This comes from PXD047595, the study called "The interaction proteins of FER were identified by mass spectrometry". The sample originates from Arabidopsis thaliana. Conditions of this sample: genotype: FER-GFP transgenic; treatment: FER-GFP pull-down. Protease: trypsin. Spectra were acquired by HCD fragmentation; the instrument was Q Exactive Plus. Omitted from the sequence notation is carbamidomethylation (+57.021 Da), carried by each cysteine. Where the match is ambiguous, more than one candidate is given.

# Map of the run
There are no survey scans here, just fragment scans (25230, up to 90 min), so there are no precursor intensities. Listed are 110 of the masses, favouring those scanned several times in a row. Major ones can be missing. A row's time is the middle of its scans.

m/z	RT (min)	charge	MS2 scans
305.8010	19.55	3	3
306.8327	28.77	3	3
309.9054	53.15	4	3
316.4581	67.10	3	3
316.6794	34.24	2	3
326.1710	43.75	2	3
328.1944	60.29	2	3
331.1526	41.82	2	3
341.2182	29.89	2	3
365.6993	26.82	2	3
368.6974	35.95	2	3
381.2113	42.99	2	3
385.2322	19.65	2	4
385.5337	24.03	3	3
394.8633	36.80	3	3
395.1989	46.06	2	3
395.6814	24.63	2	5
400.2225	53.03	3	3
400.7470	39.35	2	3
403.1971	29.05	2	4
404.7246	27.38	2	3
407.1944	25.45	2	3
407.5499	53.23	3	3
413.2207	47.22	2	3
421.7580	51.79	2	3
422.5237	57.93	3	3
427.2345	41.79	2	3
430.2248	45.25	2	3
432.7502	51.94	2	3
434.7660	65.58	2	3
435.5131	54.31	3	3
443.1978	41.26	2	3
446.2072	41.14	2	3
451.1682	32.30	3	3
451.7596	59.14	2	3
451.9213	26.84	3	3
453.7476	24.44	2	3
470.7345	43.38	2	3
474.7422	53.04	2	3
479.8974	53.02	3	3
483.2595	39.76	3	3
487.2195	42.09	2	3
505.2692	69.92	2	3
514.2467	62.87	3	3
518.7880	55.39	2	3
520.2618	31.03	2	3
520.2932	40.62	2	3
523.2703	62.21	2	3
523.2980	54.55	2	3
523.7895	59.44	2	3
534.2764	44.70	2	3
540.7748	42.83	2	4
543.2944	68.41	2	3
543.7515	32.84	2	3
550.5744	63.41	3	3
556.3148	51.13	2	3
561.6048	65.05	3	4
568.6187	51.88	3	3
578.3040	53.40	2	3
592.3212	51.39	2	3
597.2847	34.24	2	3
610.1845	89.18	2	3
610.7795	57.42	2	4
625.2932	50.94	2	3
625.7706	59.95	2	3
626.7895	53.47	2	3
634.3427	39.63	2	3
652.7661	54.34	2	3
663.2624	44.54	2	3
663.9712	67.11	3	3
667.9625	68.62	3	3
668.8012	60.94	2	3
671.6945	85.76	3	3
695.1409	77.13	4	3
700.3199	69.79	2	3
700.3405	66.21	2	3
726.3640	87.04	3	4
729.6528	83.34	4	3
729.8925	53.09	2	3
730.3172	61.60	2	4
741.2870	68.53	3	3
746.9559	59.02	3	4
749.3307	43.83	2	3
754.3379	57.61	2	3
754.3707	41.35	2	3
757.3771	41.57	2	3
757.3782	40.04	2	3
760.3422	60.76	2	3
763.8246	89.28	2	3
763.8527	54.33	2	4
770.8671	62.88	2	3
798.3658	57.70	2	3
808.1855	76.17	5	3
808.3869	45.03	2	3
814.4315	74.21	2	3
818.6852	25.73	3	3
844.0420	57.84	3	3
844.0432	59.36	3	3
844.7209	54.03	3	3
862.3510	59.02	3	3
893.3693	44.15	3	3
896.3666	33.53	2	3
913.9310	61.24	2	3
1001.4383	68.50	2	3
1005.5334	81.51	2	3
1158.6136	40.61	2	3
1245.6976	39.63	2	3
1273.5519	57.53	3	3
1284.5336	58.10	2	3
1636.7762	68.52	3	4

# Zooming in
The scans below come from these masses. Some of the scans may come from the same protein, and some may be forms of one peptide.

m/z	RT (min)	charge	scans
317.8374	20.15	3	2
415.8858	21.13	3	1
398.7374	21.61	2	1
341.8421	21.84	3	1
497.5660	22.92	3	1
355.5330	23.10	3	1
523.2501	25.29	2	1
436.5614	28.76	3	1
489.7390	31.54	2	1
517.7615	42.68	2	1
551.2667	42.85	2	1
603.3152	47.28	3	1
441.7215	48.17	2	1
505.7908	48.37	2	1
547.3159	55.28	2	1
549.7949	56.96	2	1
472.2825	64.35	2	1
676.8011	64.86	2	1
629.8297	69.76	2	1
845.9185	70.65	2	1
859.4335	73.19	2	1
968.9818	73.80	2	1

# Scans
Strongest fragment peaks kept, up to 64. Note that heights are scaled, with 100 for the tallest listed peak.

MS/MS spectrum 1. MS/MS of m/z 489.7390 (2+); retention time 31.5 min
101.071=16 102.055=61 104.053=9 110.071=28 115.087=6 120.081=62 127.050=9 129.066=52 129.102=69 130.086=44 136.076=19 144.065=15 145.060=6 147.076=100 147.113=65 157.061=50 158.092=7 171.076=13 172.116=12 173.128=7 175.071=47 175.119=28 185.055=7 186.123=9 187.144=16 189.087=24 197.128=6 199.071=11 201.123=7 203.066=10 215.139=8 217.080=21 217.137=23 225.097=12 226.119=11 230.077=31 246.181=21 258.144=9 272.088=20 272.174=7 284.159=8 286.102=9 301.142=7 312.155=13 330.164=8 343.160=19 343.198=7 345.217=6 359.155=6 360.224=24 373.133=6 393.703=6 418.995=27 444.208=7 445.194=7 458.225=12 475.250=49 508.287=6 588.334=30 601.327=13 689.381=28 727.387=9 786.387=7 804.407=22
Best hit: SSDTIDNVK, probability 0.99
Protein: Ubiquitin-ribosomal protein eL40z fusion protein (RPL40A, B9DHA6) (or a close relative)
Assignments: 129.10 -> y1-H2O; 130.09 -> y1-NH3; 147.08 -> a2; 147.11 -> y1; 157.06 -> b2-H2O; 175.07 -> b2; 185.06 -> int. SD-H2O; 187.14 -> int. TI-CO; 189.09 -> int. DT-CO; 197.13 -> int. TI-H2O; 199.07 -> int. DT-H2O; 203.07 -> int. SD; 215.14 -> int. TI; 217.08 -> int. DT; 230.08 -> int. DN; 246.18 -> y2; 272.09 -> b3-H2O; 312.16 -> int. DTI-H2O; 330.16 -> int. DTI; 343.16 -> int. IDN; 343.20 -> y3-NH3; 360.22 -> y3; 373.13 -> b4-H2O; 393.70 -> y7-H2O²⁺; 444.21 -> int. TIDN; 445.19 -> int. DTID; 458.23 -> y4-NH3; 475.25 -> y4; 588.33 -> y5; 689.38 -> y6; 804.41 -> y7

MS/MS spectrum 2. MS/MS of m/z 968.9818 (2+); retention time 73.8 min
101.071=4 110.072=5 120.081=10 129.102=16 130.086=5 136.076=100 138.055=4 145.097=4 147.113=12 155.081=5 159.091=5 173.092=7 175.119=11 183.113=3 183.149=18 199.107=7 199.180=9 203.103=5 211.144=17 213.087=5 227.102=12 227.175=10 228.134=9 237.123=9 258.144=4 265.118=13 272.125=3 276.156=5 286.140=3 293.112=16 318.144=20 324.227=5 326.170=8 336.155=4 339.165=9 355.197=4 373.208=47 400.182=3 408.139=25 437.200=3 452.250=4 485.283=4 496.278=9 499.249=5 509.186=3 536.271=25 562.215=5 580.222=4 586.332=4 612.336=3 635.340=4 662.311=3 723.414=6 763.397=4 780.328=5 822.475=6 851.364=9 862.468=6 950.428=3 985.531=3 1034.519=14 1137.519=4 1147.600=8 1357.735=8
Best hit: ATYEDPLLGDVQVYPEK, probability 0.99
Protein: Elongation factor 2 (LOS1, Q9ASR1)
Assignments: 101.07 -> imm Q; 129.10 -> y1-H2O; 130.09 -> y1-NH3; 136.08 -> imm Y; 145.10 -> a2; 147.11 -> y1; 155.08 -> b2-H2O; 173.09 -> b2; 183.15 -> int. PL-CO; 199.11 -> int. PE-CO; 199.18 -> int. LL-CO; 211.14 -> int. PL; 213.09 -> int. DP; 227.10 -> int. PE; 227.18 -> int. LL; 228.13 -> int. VQ; 237.12 -> int. TY-CO; 258.14 -> y2-H2O; 265.12 -> int. TY; 272.13 -> int. GDV; 276.16 -> y2; 286.14 -> int. LGD; 293.11 -> int. YE; 318.14 -> b3-H2O; 324.23 -> int. PLL; 326.17 -> int. DPL; 336.16 -> b3; 355.20 -> y3-H2O; 373.21 -> y3; 400.18 -> int. GDVQ; 408.14 -> int. YED; 496.28 -> int. PLLGD; 509.19 -> int. TYED; 536.27 -> y4; 562.22 -> b5-H2O; 580.22 -> b5; 635.34 -> y5; 763.40 -> y6; 862.47 -> y7; 1034.52 -> y9; 1147.60 -> y10; 1357.74 -> y12

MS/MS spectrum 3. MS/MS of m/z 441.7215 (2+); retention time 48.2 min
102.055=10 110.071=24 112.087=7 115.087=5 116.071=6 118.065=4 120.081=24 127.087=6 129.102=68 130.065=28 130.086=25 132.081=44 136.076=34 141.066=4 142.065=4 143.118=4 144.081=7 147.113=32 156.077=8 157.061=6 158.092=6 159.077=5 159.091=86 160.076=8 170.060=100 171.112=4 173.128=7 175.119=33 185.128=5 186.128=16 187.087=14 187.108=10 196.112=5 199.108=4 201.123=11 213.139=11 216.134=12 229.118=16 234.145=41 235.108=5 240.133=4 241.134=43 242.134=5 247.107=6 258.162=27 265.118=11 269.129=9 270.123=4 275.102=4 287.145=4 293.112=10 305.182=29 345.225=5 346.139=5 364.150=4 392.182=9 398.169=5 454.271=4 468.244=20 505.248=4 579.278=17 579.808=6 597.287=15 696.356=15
Best hit: WVEYASK, probability 0.99
Protein: Probable NADH dehydrogenase [ubiquinone] 1 alpha subcomplex subunit 12 (At3g03100, Q9M9M9)
Assignments: 102.06 -> imm E; 129.10 -> y1-H2O; 130.09 -> y1-NH3; 136.08 -> imm Y; 147.11 -> y1; 159.09 -> imm W; 216.13 -> y2-H2O; 234.15 -> y2; 258.16 -> a2; 305.18 -> y3; 346.14 -> int. EYA-H2O; 364.15 -> int. EYA; 392.18 -> int. VEY; 468.24 -> y4; 579.28 -> y5-H2O; 597.29 -> y5; 696.36 -> y6

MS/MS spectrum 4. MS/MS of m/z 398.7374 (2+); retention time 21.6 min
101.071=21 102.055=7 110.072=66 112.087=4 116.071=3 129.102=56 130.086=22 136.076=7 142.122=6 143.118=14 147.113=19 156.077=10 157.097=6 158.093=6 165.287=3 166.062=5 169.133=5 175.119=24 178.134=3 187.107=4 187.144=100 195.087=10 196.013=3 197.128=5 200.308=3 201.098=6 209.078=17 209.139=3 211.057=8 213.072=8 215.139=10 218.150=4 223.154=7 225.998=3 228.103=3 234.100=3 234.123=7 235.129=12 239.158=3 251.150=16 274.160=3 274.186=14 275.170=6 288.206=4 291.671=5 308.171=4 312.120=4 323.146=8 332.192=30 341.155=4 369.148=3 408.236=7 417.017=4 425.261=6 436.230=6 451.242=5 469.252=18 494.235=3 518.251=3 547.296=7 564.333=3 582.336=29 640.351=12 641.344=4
Best hit: TLLHGGAK, probability 0.50 / TILHGGAK, probability 0.50
Mass alone cannot separate the I and L versions.
Protein: Callose synthase 3 (CALS3, Q9LXT9) (or a close relative)
Assignments (first sequence): 110.07 -> imm H; 129.10 -> y1-H2O; 130.09 -> y1-NH3; 147.11 -> y1; 187.14 -> a2; 195.09 -> int. HG; 197.13 -> b2-H2O; 215.14 -> b2; 218.15 -> y2; 223.15 -> int. LH-CO; 235.13 -> y5²⁺; 251.15 -> int. LH; 275.17 -> y3; 291.67 -> y6²⁺; 308.17 -> int. LHG; 323.15 -> int. HGGA; 332.19 -> y4; 469.25 -> y5; 582.34 -> y6

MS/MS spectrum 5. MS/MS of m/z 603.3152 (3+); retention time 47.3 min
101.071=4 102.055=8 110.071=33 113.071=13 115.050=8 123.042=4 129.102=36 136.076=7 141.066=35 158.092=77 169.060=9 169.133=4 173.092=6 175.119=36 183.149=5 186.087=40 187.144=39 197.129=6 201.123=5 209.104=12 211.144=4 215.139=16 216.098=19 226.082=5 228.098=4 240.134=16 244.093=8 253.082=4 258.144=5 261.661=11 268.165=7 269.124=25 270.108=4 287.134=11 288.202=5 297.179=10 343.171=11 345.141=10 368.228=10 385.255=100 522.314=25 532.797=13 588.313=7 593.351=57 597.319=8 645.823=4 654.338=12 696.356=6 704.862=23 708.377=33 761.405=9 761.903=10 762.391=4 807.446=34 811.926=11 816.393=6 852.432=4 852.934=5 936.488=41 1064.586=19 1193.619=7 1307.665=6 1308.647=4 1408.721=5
Best hit: NATLTNEKEVDAHPIR, probability 0.65 / NATLTNEKEVDAHPLR, probability 0.30
Mass alone cannot separate the I and L versions.
Protein: Elongation factor 2 (LOS1, Q9ASR1)
Assignments (first sequence): 102.06 -> imm E; 110.07 -> imm H; 158.09 -> a2; 169.06 -> b2-NH3; 173.09 -> int. AT; 175.12 -> y1; 183.15 -> int. PI-CO; 186.09 -> b2; 187.14 -> int. TL-CO; 197.13 -> int. TL-H2O; 209.10 -> int. AH; 211.14 -> int. PI; 215.14 -> int. TL; 216.10 -> int. TN; 226.08 -> int. NE-H2O; 240.13 -> int. EK-H2O; 244.09 -> int. NE; 258.14 -> int. EK; 261.66 -> y4²⁺; 269.12 -> b3-H2O; 270.11 -> b3-NH3; 287.13 -> b3; 288.20 -> y2; 297.18 -> y5²⁺; 345.14 -> int. TNE; 368.23 -> y3-NH3; 385.26 -> y3; 522.31 -> y4; 532.80 -> y9²⁺; 588.31 -> y10-H2O²⁺; 593.35 -> y5; 597.32 -> y10²⁺; 645.82 -> y11-NH3²⁺; 654.34 -> y11²⁺; 704.86 -> y12²⁺; 708.38 -> y6; 761.41 -> y13²⁺; 761.90 -> y13²⁺+i; 807.45 -> y7; 811.93 -> y14²⁺; 936.49 -> y8; 1064.59 -> y9; 1193.62 -> y10; 1307.67 -> y11; 1408.72 -> y12

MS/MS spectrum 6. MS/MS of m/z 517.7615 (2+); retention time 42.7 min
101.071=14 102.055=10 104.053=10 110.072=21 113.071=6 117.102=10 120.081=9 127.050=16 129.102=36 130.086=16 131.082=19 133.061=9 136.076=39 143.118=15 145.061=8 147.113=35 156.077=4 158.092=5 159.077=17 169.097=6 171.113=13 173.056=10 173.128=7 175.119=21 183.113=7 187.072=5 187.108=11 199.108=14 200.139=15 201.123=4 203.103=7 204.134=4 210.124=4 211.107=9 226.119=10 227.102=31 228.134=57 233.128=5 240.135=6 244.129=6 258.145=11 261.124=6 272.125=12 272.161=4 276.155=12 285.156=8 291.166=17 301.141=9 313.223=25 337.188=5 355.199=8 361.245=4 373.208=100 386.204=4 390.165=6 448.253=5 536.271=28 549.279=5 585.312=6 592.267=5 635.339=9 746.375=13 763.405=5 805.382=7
Relative to scan 2, this peptide measures about 902.44 Da lighter. Recurring here: scan 2's y1, y2, y3, y4, y5 and y6.
Best hit: GDVQVYPEK, probability 0.99
Protein: Elongation factor 2 (LOS1, Q9ASR1)
Assignments: 101.07 -> imm Q; 102.06 -> imm E; 129.10 -> y1-H2O; 130.09 -> y1-NH3; 136.08 -> imm Y; 145.06 -> a2; 147.11 -> y1; 173.06 -> b2; 244.13 -> a3; 258.15 -> y2-H2O; 272.13 -> b3; 276.16 -> y2; 355.20 -> y3-H2O; 373.21 -> y3; 390.17 -> int. YPE; 536.27 -> y4; 635.34 -> y5; 746.38 -> y6-NH3; 763.41 -> y6

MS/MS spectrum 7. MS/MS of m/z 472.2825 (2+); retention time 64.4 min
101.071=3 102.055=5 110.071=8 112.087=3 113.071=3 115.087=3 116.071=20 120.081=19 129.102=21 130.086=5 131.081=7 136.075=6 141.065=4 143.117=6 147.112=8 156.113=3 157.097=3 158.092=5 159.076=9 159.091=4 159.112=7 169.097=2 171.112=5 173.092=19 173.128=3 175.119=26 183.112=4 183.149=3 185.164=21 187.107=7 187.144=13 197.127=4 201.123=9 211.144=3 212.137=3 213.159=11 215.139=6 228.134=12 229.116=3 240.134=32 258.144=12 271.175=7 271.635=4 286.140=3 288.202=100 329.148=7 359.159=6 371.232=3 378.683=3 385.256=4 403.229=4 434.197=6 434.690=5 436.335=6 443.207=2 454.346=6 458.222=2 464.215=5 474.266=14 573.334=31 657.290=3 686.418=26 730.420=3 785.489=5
Best hit: ASVLVADIR, probability 0.99
Protein: Elongation factor 2 (LOS1, Q9ASR1)
Assignments: 112.09 -> imm R-NH3; 131.08 -> a2; 141.07 -> b2-H2O; 143.12 -> int. VA-CO; 158.09 -> y1-NH3; 159.08 -> b2; 159.11 -> int. SV-CO; 169.10 -> int. SV-H2O; 171.11 -> int. VA; 175.12 -> y1; 185.16 -> int. VL-CO; 187.11 -> int. SV; 201.12 -> int. DI-CO; 213.16 -> int. VL; 229.12 -> int. DI; 240.13 -> b3-H2O; 258.14 -> b3; 271.18 -> y2-NH3; 286.14 -> int. VAD; 288.20 -> y2; 371.23 -> b4; 403.23 -> y3; 474.27 -> y4; 573.33 -> y5; 686.42 -> y6; 785.49 -> y7

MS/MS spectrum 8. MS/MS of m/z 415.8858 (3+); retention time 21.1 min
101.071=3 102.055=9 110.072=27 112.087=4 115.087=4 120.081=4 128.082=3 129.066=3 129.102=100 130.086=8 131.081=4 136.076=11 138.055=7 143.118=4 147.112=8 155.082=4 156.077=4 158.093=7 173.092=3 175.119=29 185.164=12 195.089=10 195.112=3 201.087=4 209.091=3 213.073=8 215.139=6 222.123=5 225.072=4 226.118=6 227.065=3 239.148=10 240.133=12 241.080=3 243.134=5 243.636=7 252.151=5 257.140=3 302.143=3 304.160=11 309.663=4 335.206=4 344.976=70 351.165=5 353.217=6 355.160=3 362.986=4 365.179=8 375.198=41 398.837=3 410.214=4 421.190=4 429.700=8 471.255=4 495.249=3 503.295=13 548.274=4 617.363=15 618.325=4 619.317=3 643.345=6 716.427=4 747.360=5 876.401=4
Best hit: QKLEEDKAER, probability 0.99
Protein: ubiquitinyl hydrolase 1 (AT9943_LOCUS350, A0A7G2DRW9)
Assignments: 101.07 -> a1; 102.06 -> imm E; 112.09 -> imm R-NH3; 120.08 -> b2-H2O²⁺; 158.09 -> y1-NH3; 175.12 -> y1; 239.15 -> b2-H2O; 240.13 -> b2-NH3; 243.64 -> y4-NH3²⁺; 252.15 -> y4²⁺; 304.16 -> y2; 309.66 -> y5²⁺; 353.22 -> b3-NH3; 365.18 -> y6-H2O²⁺; 375.20 -> y3; 410.21 -> prec-NH3³⁺; 429.70 -> y7-H2O²⁺; 495.25 -> y8²⁺; 503.30 -> y4; 618.33 -> y5; 747.36 -> y6; 876.40 -> y7

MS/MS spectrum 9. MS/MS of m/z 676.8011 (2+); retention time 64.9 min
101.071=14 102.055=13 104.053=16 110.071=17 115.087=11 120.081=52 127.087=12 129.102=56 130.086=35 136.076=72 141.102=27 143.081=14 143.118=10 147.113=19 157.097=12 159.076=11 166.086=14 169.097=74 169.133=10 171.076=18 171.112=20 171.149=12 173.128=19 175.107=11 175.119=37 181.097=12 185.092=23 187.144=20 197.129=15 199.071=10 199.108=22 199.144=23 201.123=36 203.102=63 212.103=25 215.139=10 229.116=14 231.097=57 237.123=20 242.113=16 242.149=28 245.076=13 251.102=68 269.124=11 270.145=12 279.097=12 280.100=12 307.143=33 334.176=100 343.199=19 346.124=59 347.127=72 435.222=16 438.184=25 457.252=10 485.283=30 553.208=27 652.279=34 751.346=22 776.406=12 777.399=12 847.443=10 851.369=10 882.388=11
Best hit: TTGPNMVVDMCK, probability 0.99
Protein: Elongation factor 2 (LOS1, Q9ASR1)
Assignments: 104.05 -> imm M; 129.10 -> y1-H2O; 130.09 -> y1-NH3; 147.11 -> y1; 175.11 -> a2; 185.09 -> b2-H2O; 203.10 -> b2; 242.11 -> b3-H2O; 269.12 -> int. GPN; 307.14 -> y2; 438.18 -> y3; 553.21 -> y4; 652.28 -> y5; 751.35 -> y6; 882.39 -> y7

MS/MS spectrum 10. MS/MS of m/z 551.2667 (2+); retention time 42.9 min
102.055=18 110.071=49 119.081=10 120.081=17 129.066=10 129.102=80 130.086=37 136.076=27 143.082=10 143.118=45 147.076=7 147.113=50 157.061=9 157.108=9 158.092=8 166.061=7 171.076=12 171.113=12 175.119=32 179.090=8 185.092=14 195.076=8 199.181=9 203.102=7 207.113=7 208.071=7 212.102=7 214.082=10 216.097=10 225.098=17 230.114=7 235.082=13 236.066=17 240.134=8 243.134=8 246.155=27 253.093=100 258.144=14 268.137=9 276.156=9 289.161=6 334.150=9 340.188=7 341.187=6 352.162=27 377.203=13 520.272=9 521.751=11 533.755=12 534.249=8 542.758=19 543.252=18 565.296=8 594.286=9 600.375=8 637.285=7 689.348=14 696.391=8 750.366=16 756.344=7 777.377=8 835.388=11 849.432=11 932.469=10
Best hit: DHVLEMTEK, probability 0.99
Protein: T10O24.12 (Q9XIK2)
Assignments: 102.06 -> imm E; 110.07 -> imm H; 129.10 -> y1-H2O; 130.09 -> y1-NH3; 147.11 -> y1; 225.10 -> a2; 235.08 -> b2-H2O; 253.09 -> b2; 258.14 -> y2-H2O; 276.16 -> y2; 334.15 -> b3-H2O; 352.16 -> b3; 377.20 -> y3; 542.76 -> prec-NH3²⁺; 594.29 -> b5; 637.29 -> y5; 750.37 -> y6; 849.43 -> y7

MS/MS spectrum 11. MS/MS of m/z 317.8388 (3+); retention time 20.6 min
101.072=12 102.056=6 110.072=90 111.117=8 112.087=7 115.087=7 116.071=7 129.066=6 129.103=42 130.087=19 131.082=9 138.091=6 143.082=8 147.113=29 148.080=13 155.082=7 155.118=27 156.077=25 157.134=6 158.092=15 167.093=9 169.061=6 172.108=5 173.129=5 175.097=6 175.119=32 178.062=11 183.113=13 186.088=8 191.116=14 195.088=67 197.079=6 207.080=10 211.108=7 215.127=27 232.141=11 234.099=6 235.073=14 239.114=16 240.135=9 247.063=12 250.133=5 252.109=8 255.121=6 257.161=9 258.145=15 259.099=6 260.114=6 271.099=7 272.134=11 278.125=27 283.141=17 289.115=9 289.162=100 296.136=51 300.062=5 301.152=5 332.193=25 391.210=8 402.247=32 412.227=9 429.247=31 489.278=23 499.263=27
Best hit: GHTLNPGQK, probability 0.99
Protein: Probable NADH dehydrogenase [ubiquinone] 1 alpha subcomplex subunit 12 (At3g03100, Q9M9M9)
Assignments: 101.07 -> imm Q; 110.07 -> imm H; 129.10 -> y1-H2O; 130.09 -> y1-NH3; 138.09 -> y2²⁺; 147.11 -> y1; 167.09 -> a2; 195.09 -> b2; 215.13 -> y4²⁺; 257.16 -> y2-H2O; 258.15 -> y2-NH3; 278.13 -> b3-H2O; 283.14 -> int. PGQ; 296.14 -> b3; 332.19 -> y3; 391.21 -> b4-H2O; 429.25 -> y4

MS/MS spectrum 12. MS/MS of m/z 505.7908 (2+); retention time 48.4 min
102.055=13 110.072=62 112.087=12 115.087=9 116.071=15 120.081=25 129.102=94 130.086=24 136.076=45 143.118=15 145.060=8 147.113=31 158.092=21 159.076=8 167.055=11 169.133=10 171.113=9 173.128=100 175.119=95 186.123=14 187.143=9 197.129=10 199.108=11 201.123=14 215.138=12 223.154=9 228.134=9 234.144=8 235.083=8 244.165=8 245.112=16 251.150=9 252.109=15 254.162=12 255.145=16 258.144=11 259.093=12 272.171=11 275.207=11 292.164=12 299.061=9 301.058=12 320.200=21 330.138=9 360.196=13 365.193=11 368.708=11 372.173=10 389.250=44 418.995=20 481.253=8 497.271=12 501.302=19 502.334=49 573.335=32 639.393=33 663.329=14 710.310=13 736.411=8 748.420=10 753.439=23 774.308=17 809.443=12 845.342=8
Best hit: SGLNHITIR, probability 0.99
Protein: Protein HIGH CHLOROPHYLL FLUORESCENCE PHENOTYPE 244, chloroplastic (HCF244, O65502)
Assignments: 110.07 -> imm H; 112.09 -> imm R-NH3; 145.06 -> b2; 158.09 -> y1-NH3; 175.12 -> y1; 258.14 -> b3; 320.20 -> y5²⁺; 365.19 -> int. LNH; 368.71 -> y6-NH3²⁺; 389.25 -> y3; 502.33 -> y4; 639.39 -> y5; 736.41 -> y6-NH3; 753.44 -> y6

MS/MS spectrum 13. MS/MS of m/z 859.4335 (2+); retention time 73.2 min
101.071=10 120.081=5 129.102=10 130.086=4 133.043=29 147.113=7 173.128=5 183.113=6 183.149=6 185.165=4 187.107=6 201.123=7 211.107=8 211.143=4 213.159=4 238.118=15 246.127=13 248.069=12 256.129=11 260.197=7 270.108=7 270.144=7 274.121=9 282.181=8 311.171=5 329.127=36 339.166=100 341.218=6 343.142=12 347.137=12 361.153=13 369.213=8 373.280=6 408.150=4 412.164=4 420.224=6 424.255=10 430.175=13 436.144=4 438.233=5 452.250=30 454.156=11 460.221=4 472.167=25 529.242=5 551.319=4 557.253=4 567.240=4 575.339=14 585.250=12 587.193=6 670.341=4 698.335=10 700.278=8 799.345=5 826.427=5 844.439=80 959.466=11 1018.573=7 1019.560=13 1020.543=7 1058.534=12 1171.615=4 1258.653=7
Best hit: VSCLSIVDPGDSDIIK, probability 0.99
Protein: Large ribosomal subunit protein eL30y (RPL30B, Q8VZ19) (or a close relative)
Assignments: 129.10 -> y1-H2O; 130.09 -> y1-NH3; 133.04 -> imm C(cam); 147.11 -> y1; 187.11 -> b2; 260.20 -> y2; 270.11 -> int. DPG; 329.13 -> b3-H2O; 343.14 -> int. SCL-H2O; 347.14 -> b3; 361.15 -> int. SCL; 373.28 -> y3; 460.22 -> b4; 472.17 -> int. PGDSD; 529.24 -> b5-H2O; 575.34 -> y5; 585.25 -> int. PGDSDI; 826.43 -> y8-H2O; 844.44 -> y8; 959.47 -> y9; 1058.53 -> y10; 1171.62 -> y11; 1258.65 -> y12

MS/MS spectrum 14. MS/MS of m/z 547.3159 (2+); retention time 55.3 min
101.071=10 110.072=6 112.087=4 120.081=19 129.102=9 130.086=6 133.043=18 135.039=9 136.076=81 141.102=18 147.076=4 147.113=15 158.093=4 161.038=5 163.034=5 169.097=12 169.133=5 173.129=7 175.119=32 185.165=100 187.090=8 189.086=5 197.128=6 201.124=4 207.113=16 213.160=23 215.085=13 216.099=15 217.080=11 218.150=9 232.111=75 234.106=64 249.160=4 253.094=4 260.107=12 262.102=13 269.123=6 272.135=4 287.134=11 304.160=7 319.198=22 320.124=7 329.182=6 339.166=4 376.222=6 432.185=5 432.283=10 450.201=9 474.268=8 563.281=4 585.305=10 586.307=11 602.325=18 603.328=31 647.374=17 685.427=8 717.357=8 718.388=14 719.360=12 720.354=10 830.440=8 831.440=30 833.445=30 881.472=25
Best hit: VIYASQITAK, probability 0.99
Protein: Elongation factor 2 (LOS1, Q9ASR1)
Assignments: 101.07 -> imm Q; 129.10 -> y1-H2O; 130.09 -> y1-NH3; 136.08 -> imm Y; 147.11 -> y1; 185.17 -> a2; 201.12 -> y2-NH3; 213.16 -> b2; 218.15 -> y2; 269.12 -> int. ASQ-H2O; 287.13 -> int. ASQ; 319.20 -> y3; 329.18 -> int. SQI; 376.22 -> b3; 432.28 -> y4; 450.20 -> int. YASQ; 647.37 -> y6; 881.47 -> y8

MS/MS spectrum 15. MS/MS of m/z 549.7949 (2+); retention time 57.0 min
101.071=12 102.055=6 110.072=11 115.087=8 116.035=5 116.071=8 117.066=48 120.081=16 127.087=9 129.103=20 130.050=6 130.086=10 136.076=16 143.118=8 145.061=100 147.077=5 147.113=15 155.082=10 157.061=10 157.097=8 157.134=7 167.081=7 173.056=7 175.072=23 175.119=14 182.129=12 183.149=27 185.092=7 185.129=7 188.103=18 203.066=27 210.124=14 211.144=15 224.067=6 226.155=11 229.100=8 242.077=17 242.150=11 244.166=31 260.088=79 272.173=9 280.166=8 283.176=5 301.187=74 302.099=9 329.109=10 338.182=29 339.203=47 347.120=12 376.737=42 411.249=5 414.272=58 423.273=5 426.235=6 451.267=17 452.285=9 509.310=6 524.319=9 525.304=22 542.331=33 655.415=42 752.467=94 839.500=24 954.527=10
Best hit: SGDSPLQLGPK, probability 0.99
Protein: 2-methyl-6-phytyl-1,4-hydroquinone methyltransferase, chloroplastic (VTE3, Q9LY74)
Assignments: 101.07 -> imm Q; 117.07 -> a2; 127.09 -> int. GP-CO; 129.10 -> y1-H2O; 130.09 -> y1-NH3; 145.06 -> b2; 147.11 -> y1; 155.08 -> int. GP; 157.10 -> int. SP-CO; 167.08 -> int. SP-H2O; 173.06 -> int. GD; 175.07 -> int. DS-CO; 183.15 -> int. PL-CO; 185.09 -> int. SP; 203.07 -> int. DS; 211.14 -> int. PL; 226.16 -> y2-H2O; 242.08 -> b3-H2O; 242.15 -> int. LQ; 244.17 -> y2; 260.09 -> b3; 283.18 -> y3-H2O; 301.19 -> y3; 329.11 -> b4-H2O; 339.20 -> int. PLQ; 347.12 -> b4; 376.74 -> y7²⁺; 411.25 -> y8-H2O²⁺; 414.27 -> y4; 426.24 -> int. SPLQ; 452.29 -> int. PLQL; 509.31 -> int. PLQLG; 525.30 -> y5-NH3; 542.33 -> y5; 655.42 -> y6; 752.47 -> y7; 839.50 -> y8; 954.53 -> y9

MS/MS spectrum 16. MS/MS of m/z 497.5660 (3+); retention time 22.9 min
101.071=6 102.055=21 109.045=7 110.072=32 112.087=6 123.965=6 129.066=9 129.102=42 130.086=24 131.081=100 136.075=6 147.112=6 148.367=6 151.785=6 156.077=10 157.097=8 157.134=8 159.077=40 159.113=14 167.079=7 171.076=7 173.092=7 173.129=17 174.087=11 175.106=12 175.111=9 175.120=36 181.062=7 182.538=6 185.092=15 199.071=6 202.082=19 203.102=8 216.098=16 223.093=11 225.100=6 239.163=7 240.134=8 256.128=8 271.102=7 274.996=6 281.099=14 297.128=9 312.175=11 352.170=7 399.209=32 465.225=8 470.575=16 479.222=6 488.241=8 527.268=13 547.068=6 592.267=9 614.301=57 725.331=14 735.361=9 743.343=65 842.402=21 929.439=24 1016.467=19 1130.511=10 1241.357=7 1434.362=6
Best hit: SATTNSSVESQSHR, probability 0.99
Protein: E3 ubiquitin-protein ligase UPL3 (UPL3, Q6WWW4)
Assignments: 101.07 -> imm Q; 102.06 -> imm E; 110.07 -> imm H; 112.09 -> imm R-NH3; 131.08 -> a2; 159.08 -> b2; 173.09 -> int. AT; 174.09 -> int. NS-CO; 175.11 -> int. TT-CO; 175.12 -> y1; 185.09 -> int. TT-H2O; 202.08 -> int. NS; 203.10 -> int. TT; 216.10 -> int. TN; 225.10 -> int. SH; 312.18 -> y2; 399.21 -> y3; 465.23 -> y8²⁺; 527.27 -> y4; 614.30 -> y5; 725.33 -> y6-H2O; 743.34 -> y6; 842.40 -> y7; 929.44 -> y8; 1016.47 -> y9; 1130.51 -> y10

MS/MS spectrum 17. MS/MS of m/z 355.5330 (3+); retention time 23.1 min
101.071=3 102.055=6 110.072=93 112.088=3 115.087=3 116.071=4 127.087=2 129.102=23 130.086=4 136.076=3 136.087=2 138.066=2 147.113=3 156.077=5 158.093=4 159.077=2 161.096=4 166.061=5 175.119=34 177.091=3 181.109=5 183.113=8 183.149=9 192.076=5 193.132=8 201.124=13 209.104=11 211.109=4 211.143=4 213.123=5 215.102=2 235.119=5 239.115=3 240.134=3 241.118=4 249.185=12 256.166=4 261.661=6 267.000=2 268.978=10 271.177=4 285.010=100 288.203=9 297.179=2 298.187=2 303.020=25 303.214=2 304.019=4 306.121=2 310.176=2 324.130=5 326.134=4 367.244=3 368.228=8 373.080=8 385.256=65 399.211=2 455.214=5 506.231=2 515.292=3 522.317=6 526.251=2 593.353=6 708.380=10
Best hit: KEVDAHPIR, probability 0.50 / KEVDAHPLR, probability 0.50
Mass alone cannot separate the I and L versions.
Protein: Elongation factor 2 (LOS1, Q9ASR1)
Assignments (first sequence): 102.06 -> imm E; 110.07 -> imm H; 112.09 -> imm R-NH3; 158.09 -> y1-NH3; 175.12 -> y1; 181.11 -> int. AH-CO; 183.15 -> int. PI-CO; 193.13 -> y3²⁺; 209.10 -> int. AH; 211.14 -> int. PI; 215.10 -> int. VD; 235.12 -> int. HP; 240.13 -> b2-H2O; 241.12 -> b2-NH3; 261.66 -> y4²⁺; 271.18 -> y2-NH3; 288.20 -> y2; 297.18 -> y5²⁺; 324.13 -> int. DAH; 367.24 -> y3-H2O; 368.23 -> y3-NH3; 385.26 -> y3; 455.21 -> b4-NH3; 522.32 -> y4; 526.25 -> b5-NH3; 593.35 -> y5; 708.38 -> y6

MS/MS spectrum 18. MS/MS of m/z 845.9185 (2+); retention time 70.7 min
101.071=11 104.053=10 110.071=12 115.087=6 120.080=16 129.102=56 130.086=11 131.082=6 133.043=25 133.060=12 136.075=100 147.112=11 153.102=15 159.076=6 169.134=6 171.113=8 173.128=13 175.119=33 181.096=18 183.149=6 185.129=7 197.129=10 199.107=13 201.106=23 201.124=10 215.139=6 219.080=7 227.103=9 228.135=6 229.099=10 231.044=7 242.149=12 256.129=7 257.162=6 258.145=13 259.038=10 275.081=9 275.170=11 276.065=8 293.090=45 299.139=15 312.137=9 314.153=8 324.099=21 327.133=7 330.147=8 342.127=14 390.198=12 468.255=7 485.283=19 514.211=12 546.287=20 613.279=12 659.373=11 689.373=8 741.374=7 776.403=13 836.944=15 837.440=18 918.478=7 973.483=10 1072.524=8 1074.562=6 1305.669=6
Best hit: SAPMTETNSLLGVDQK, probability 0.90
Protein: Protein HIGH CHLOROPHYLL FLUORESCENCE PHENOTYPE 244, chloroplastic (HCF244, O65502)
Assignments: 101.07 -> imm Q; 104.05 -> imm M; 129.10 -> y1-H2O; 130.09 -> y1-NH3; 131.08 -> a2; 147.11 -> y1; 159.08 -> b2; 228.14 -> a3; 256.13 -> b3; 257.16 -> y2-H2O; 258.15 -> y2-NH3; 275.17 -> y2; 390.20 -> y3; 546.29 -> y5; 659.37 -> y6

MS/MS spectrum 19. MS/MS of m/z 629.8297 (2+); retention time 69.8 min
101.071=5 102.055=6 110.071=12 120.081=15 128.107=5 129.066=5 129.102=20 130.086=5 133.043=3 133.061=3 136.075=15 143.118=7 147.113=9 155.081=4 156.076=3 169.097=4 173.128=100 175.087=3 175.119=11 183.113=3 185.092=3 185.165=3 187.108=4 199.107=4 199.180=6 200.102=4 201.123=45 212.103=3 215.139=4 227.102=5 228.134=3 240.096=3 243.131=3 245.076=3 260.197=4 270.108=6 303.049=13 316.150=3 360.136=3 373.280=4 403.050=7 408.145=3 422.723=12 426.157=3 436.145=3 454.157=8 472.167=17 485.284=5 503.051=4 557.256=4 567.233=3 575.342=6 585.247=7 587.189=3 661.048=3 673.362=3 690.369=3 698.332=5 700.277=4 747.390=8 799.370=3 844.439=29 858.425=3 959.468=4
Relative to scan 13, the neutral mass is about 459.21 Da lighter. Recurring here: scan 13's y1, y2, y3, y5, y8 and y9.
Best hit: SIVDPGDSDIIK, probability 0.99
Protein: Large ribosomal subunit protein eL30y (RPL30B, Q8VZ19) (or a close relative)
Assignments: 129.10 -> y1-H2O; 130.09 -> y1-NH3; 147.11 -> y1; 155.08 -> int. PG; 173.13 -> a2; 183.11 -> b2-H2O; 201.12 -> b2; 260.20 -> y2; 270.11 -> int. DPG; 316.15 -> int. SDI; 373.28 -> y3; 422.72 -> y8²⁺; 472.17 -> int. PGDSD; 575.34 -> y5; 585.25 -> int. PGDSDI; 690.37 -> y6; 747.39 -> y7; 844.44 -> y8; 959.47 -> y9

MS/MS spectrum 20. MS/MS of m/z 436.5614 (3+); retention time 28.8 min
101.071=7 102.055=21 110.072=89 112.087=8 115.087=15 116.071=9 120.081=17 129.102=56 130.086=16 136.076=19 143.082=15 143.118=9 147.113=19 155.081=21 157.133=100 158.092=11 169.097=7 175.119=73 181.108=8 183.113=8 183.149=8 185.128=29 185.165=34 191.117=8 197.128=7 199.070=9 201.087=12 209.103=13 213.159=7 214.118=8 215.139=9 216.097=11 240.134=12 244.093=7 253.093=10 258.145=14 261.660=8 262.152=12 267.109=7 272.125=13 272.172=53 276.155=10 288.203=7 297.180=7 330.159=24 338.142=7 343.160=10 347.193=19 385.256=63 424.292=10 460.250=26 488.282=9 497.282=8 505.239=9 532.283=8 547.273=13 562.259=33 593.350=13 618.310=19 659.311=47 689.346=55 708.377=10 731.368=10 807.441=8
Best hit: NEKEVDAHPIR, probability 0.50 / NEKEVDAHPLR, probability 0.50
Mass alone cannot separate the I and L versions.
Protein: Elongation factor 2 (LOS1, Q9ASR1)
Assignments (first sequence): 102.06 -> imm E; 110.07 -> imm H; 112.09 -> imm R-NH3; 158.09 -> y1-NH3; 175.12 -> y1; 216.10 -> a2; 244.09 -> b2; 261.66 -> y4²⁺; 288.20 -> y2; 297.18 -> y5²⁺; 385.26 -> y3; 593.35 -> y5; 708.38 -> y6; 807.44 -> y7

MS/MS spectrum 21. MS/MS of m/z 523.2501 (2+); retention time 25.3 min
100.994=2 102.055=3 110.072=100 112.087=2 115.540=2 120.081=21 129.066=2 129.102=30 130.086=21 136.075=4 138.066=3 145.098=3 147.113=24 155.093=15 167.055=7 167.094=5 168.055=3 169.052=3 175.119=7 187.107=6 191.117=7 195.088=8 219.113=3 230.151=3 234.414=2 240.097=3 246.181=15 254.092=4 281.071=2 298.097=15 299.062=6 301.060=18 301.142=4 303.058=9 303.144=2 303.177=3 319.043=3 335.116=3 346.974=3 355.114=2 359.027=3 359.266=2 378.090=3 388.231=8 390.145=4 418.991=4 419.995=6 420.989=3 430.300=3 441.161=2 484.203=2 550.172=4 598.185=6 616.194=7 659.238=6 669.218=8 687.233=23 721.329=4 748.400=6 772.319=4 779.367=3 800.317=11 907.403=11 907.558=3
Best hit: HCGCTAIVK, probability 0.99
Protein: Protein REDUCED CHLOROPLAST COVERAGE 2 (REC2, F4JKH6)
Assignments: 110.07 -> imm H; 129.10 -> y1-H2O; 130.09 -> y1-NH3; 147.11 -> y1; 246.18 -> y2; 298.10 -> b2; 335.12 -> b6-H2O²⁺; 355.11 -> b3; 359.27 -> y3; 378.09 -> int. CGC; 390.15 -> int. GCTA; 430.30 -> y4; 598.19 -> b5-H2O; 616.19 -> b5; 659.24 -> a6; 669.22 -> b6-H2O; 687.23 -> b6; 748.40 -> y7; 772.32 -> a7; 800.32 -> b7

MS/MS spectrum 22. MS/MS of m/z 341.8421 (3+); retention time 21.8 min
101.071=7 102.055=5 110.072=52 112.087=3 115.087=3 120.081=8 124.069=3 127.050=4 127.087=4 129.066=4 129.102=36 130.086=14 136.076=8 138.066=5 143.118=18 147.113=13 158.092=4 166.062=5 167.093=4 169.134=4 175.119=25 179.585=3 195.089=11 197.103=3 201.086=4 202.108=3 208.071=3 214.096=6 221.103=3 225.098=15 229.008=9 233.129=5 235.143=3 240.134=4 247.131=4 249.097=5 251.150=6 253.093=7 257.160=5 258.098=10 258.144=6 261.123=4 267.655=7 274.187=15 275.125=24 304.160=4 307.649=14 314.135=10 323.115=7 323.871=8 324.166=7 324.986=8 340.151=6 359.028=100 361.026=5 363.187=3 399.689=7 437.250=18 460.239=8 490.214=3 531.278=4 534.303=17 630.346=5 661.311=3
Best hit: HHTNPYVR, probability 0.99
Protein: Synaptotagmin-1 (SYT1, Q9SKR2)
Assignments: 110.07 -> imm H; 112.09 -> imm R-NH3; 136.08 -> imm Y; 138.07 -> b2²⁺; 158.09 -> y1-NH3; 175.12 -> y1; 179.59 -> b3-H2O²⁺; 247.13 -> a2; 257.16 -> y2-NH3; 267.66 -> y4²⁺; 274.19 -> y2; 275.13 -> b2; 437.25 -> y3; 490.21 -> b4; 534.30 -> y4

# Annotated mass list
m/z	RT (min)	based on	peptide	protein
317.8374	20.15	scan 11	GHTLNPGQK	At3g03100
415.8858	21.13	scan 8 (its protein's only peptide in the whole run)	QKLEEDKAER	ubiquitinyl hydrolase 1 (A0A7G2DRW9) (rests on one peptide)
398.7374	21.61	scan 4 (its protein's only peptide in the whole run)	TLLHGGAK (I or L uncertain)	CALS3 (or a close relative) (rests on one peptide)
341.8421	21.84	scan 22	HHTNPYVR	SYT1
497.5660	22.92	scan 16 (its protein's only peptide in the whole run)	SATTNSSVESQSHR	UPL3 (rests on one peptide)
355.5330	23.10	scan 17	KEVDAHPIR (I or L uncertain)	LOS1
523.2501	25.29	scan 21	HCGCTAIVK	REC2
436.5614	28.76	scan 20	NEKEVDAHPIR (I or L uncertain)	LOS1
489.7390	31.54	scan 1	SSDTIDNVK	RPL40A (or a close relative)
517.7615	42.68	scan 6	GDVQVYPEK	LOS1
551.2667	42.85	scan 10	DHVLEMTEK	T10O24.12 (Q9XIK2)
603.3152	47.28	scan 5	NATLTNEKEVDAHPIR (I or L uncertain)	LOS1
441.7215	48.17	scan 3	WVEYASK	At3g03100
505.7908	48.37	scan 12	SGLNHITIR	HCF244
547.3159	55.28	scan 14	VIYASQITAK	LOS1
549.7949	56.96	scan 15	SGDSPLQLGPK	VTE3
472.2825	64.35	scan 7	ASVLVADIR	LOS1
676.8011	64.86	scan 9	TTGPNMVVDMCK	LOS1
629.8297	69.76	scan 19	SIVDPGDSDIIK	RPL30B (or a close relative)
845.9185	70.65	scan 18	SAPMTETNSLLGVDQK	HCF244
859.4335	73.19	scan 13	VSCLSIVDPGDSDIIK	RPL30B (or a close relative)
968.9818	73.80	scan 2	ATYEDPLLGDVQVYPEK	LOS1

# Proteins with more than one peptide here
- Scans 2, 5, 6, 7, 9, 14, 17 and 20: 8 peptides of Elongation factor 2 (LOS1, Q9ASR1). These scans cover residues 190-206, 464-479, 641-652, 713-722 and 816-824 of its 843 residues.
- Scans 3 and 11: 2 peptides of Probable NADH dehydrogenase [ubiquinone] 1 alpha subcomplex subunit 12 (At3g03100, Q9M9M9). These scans cover residues 75-81 and 137-145 of its 159 residues.
- Scans 12 and 18: 2 peptides of Protein HIGH CHLOROPHYLL FLUORESCENCE PHENOTYPE 244, chloroplastic (HCF244, O65502). These scans cover residues 213-221 and 346-361 of its 395 residues.
- Scans 13 and 19: 2 peptides of Large ribosomal subunit protein eL30y (RPL30B, Q8VZ19). These scans cover residues 91-106 of its 112 residues. Each could also come from a close relative.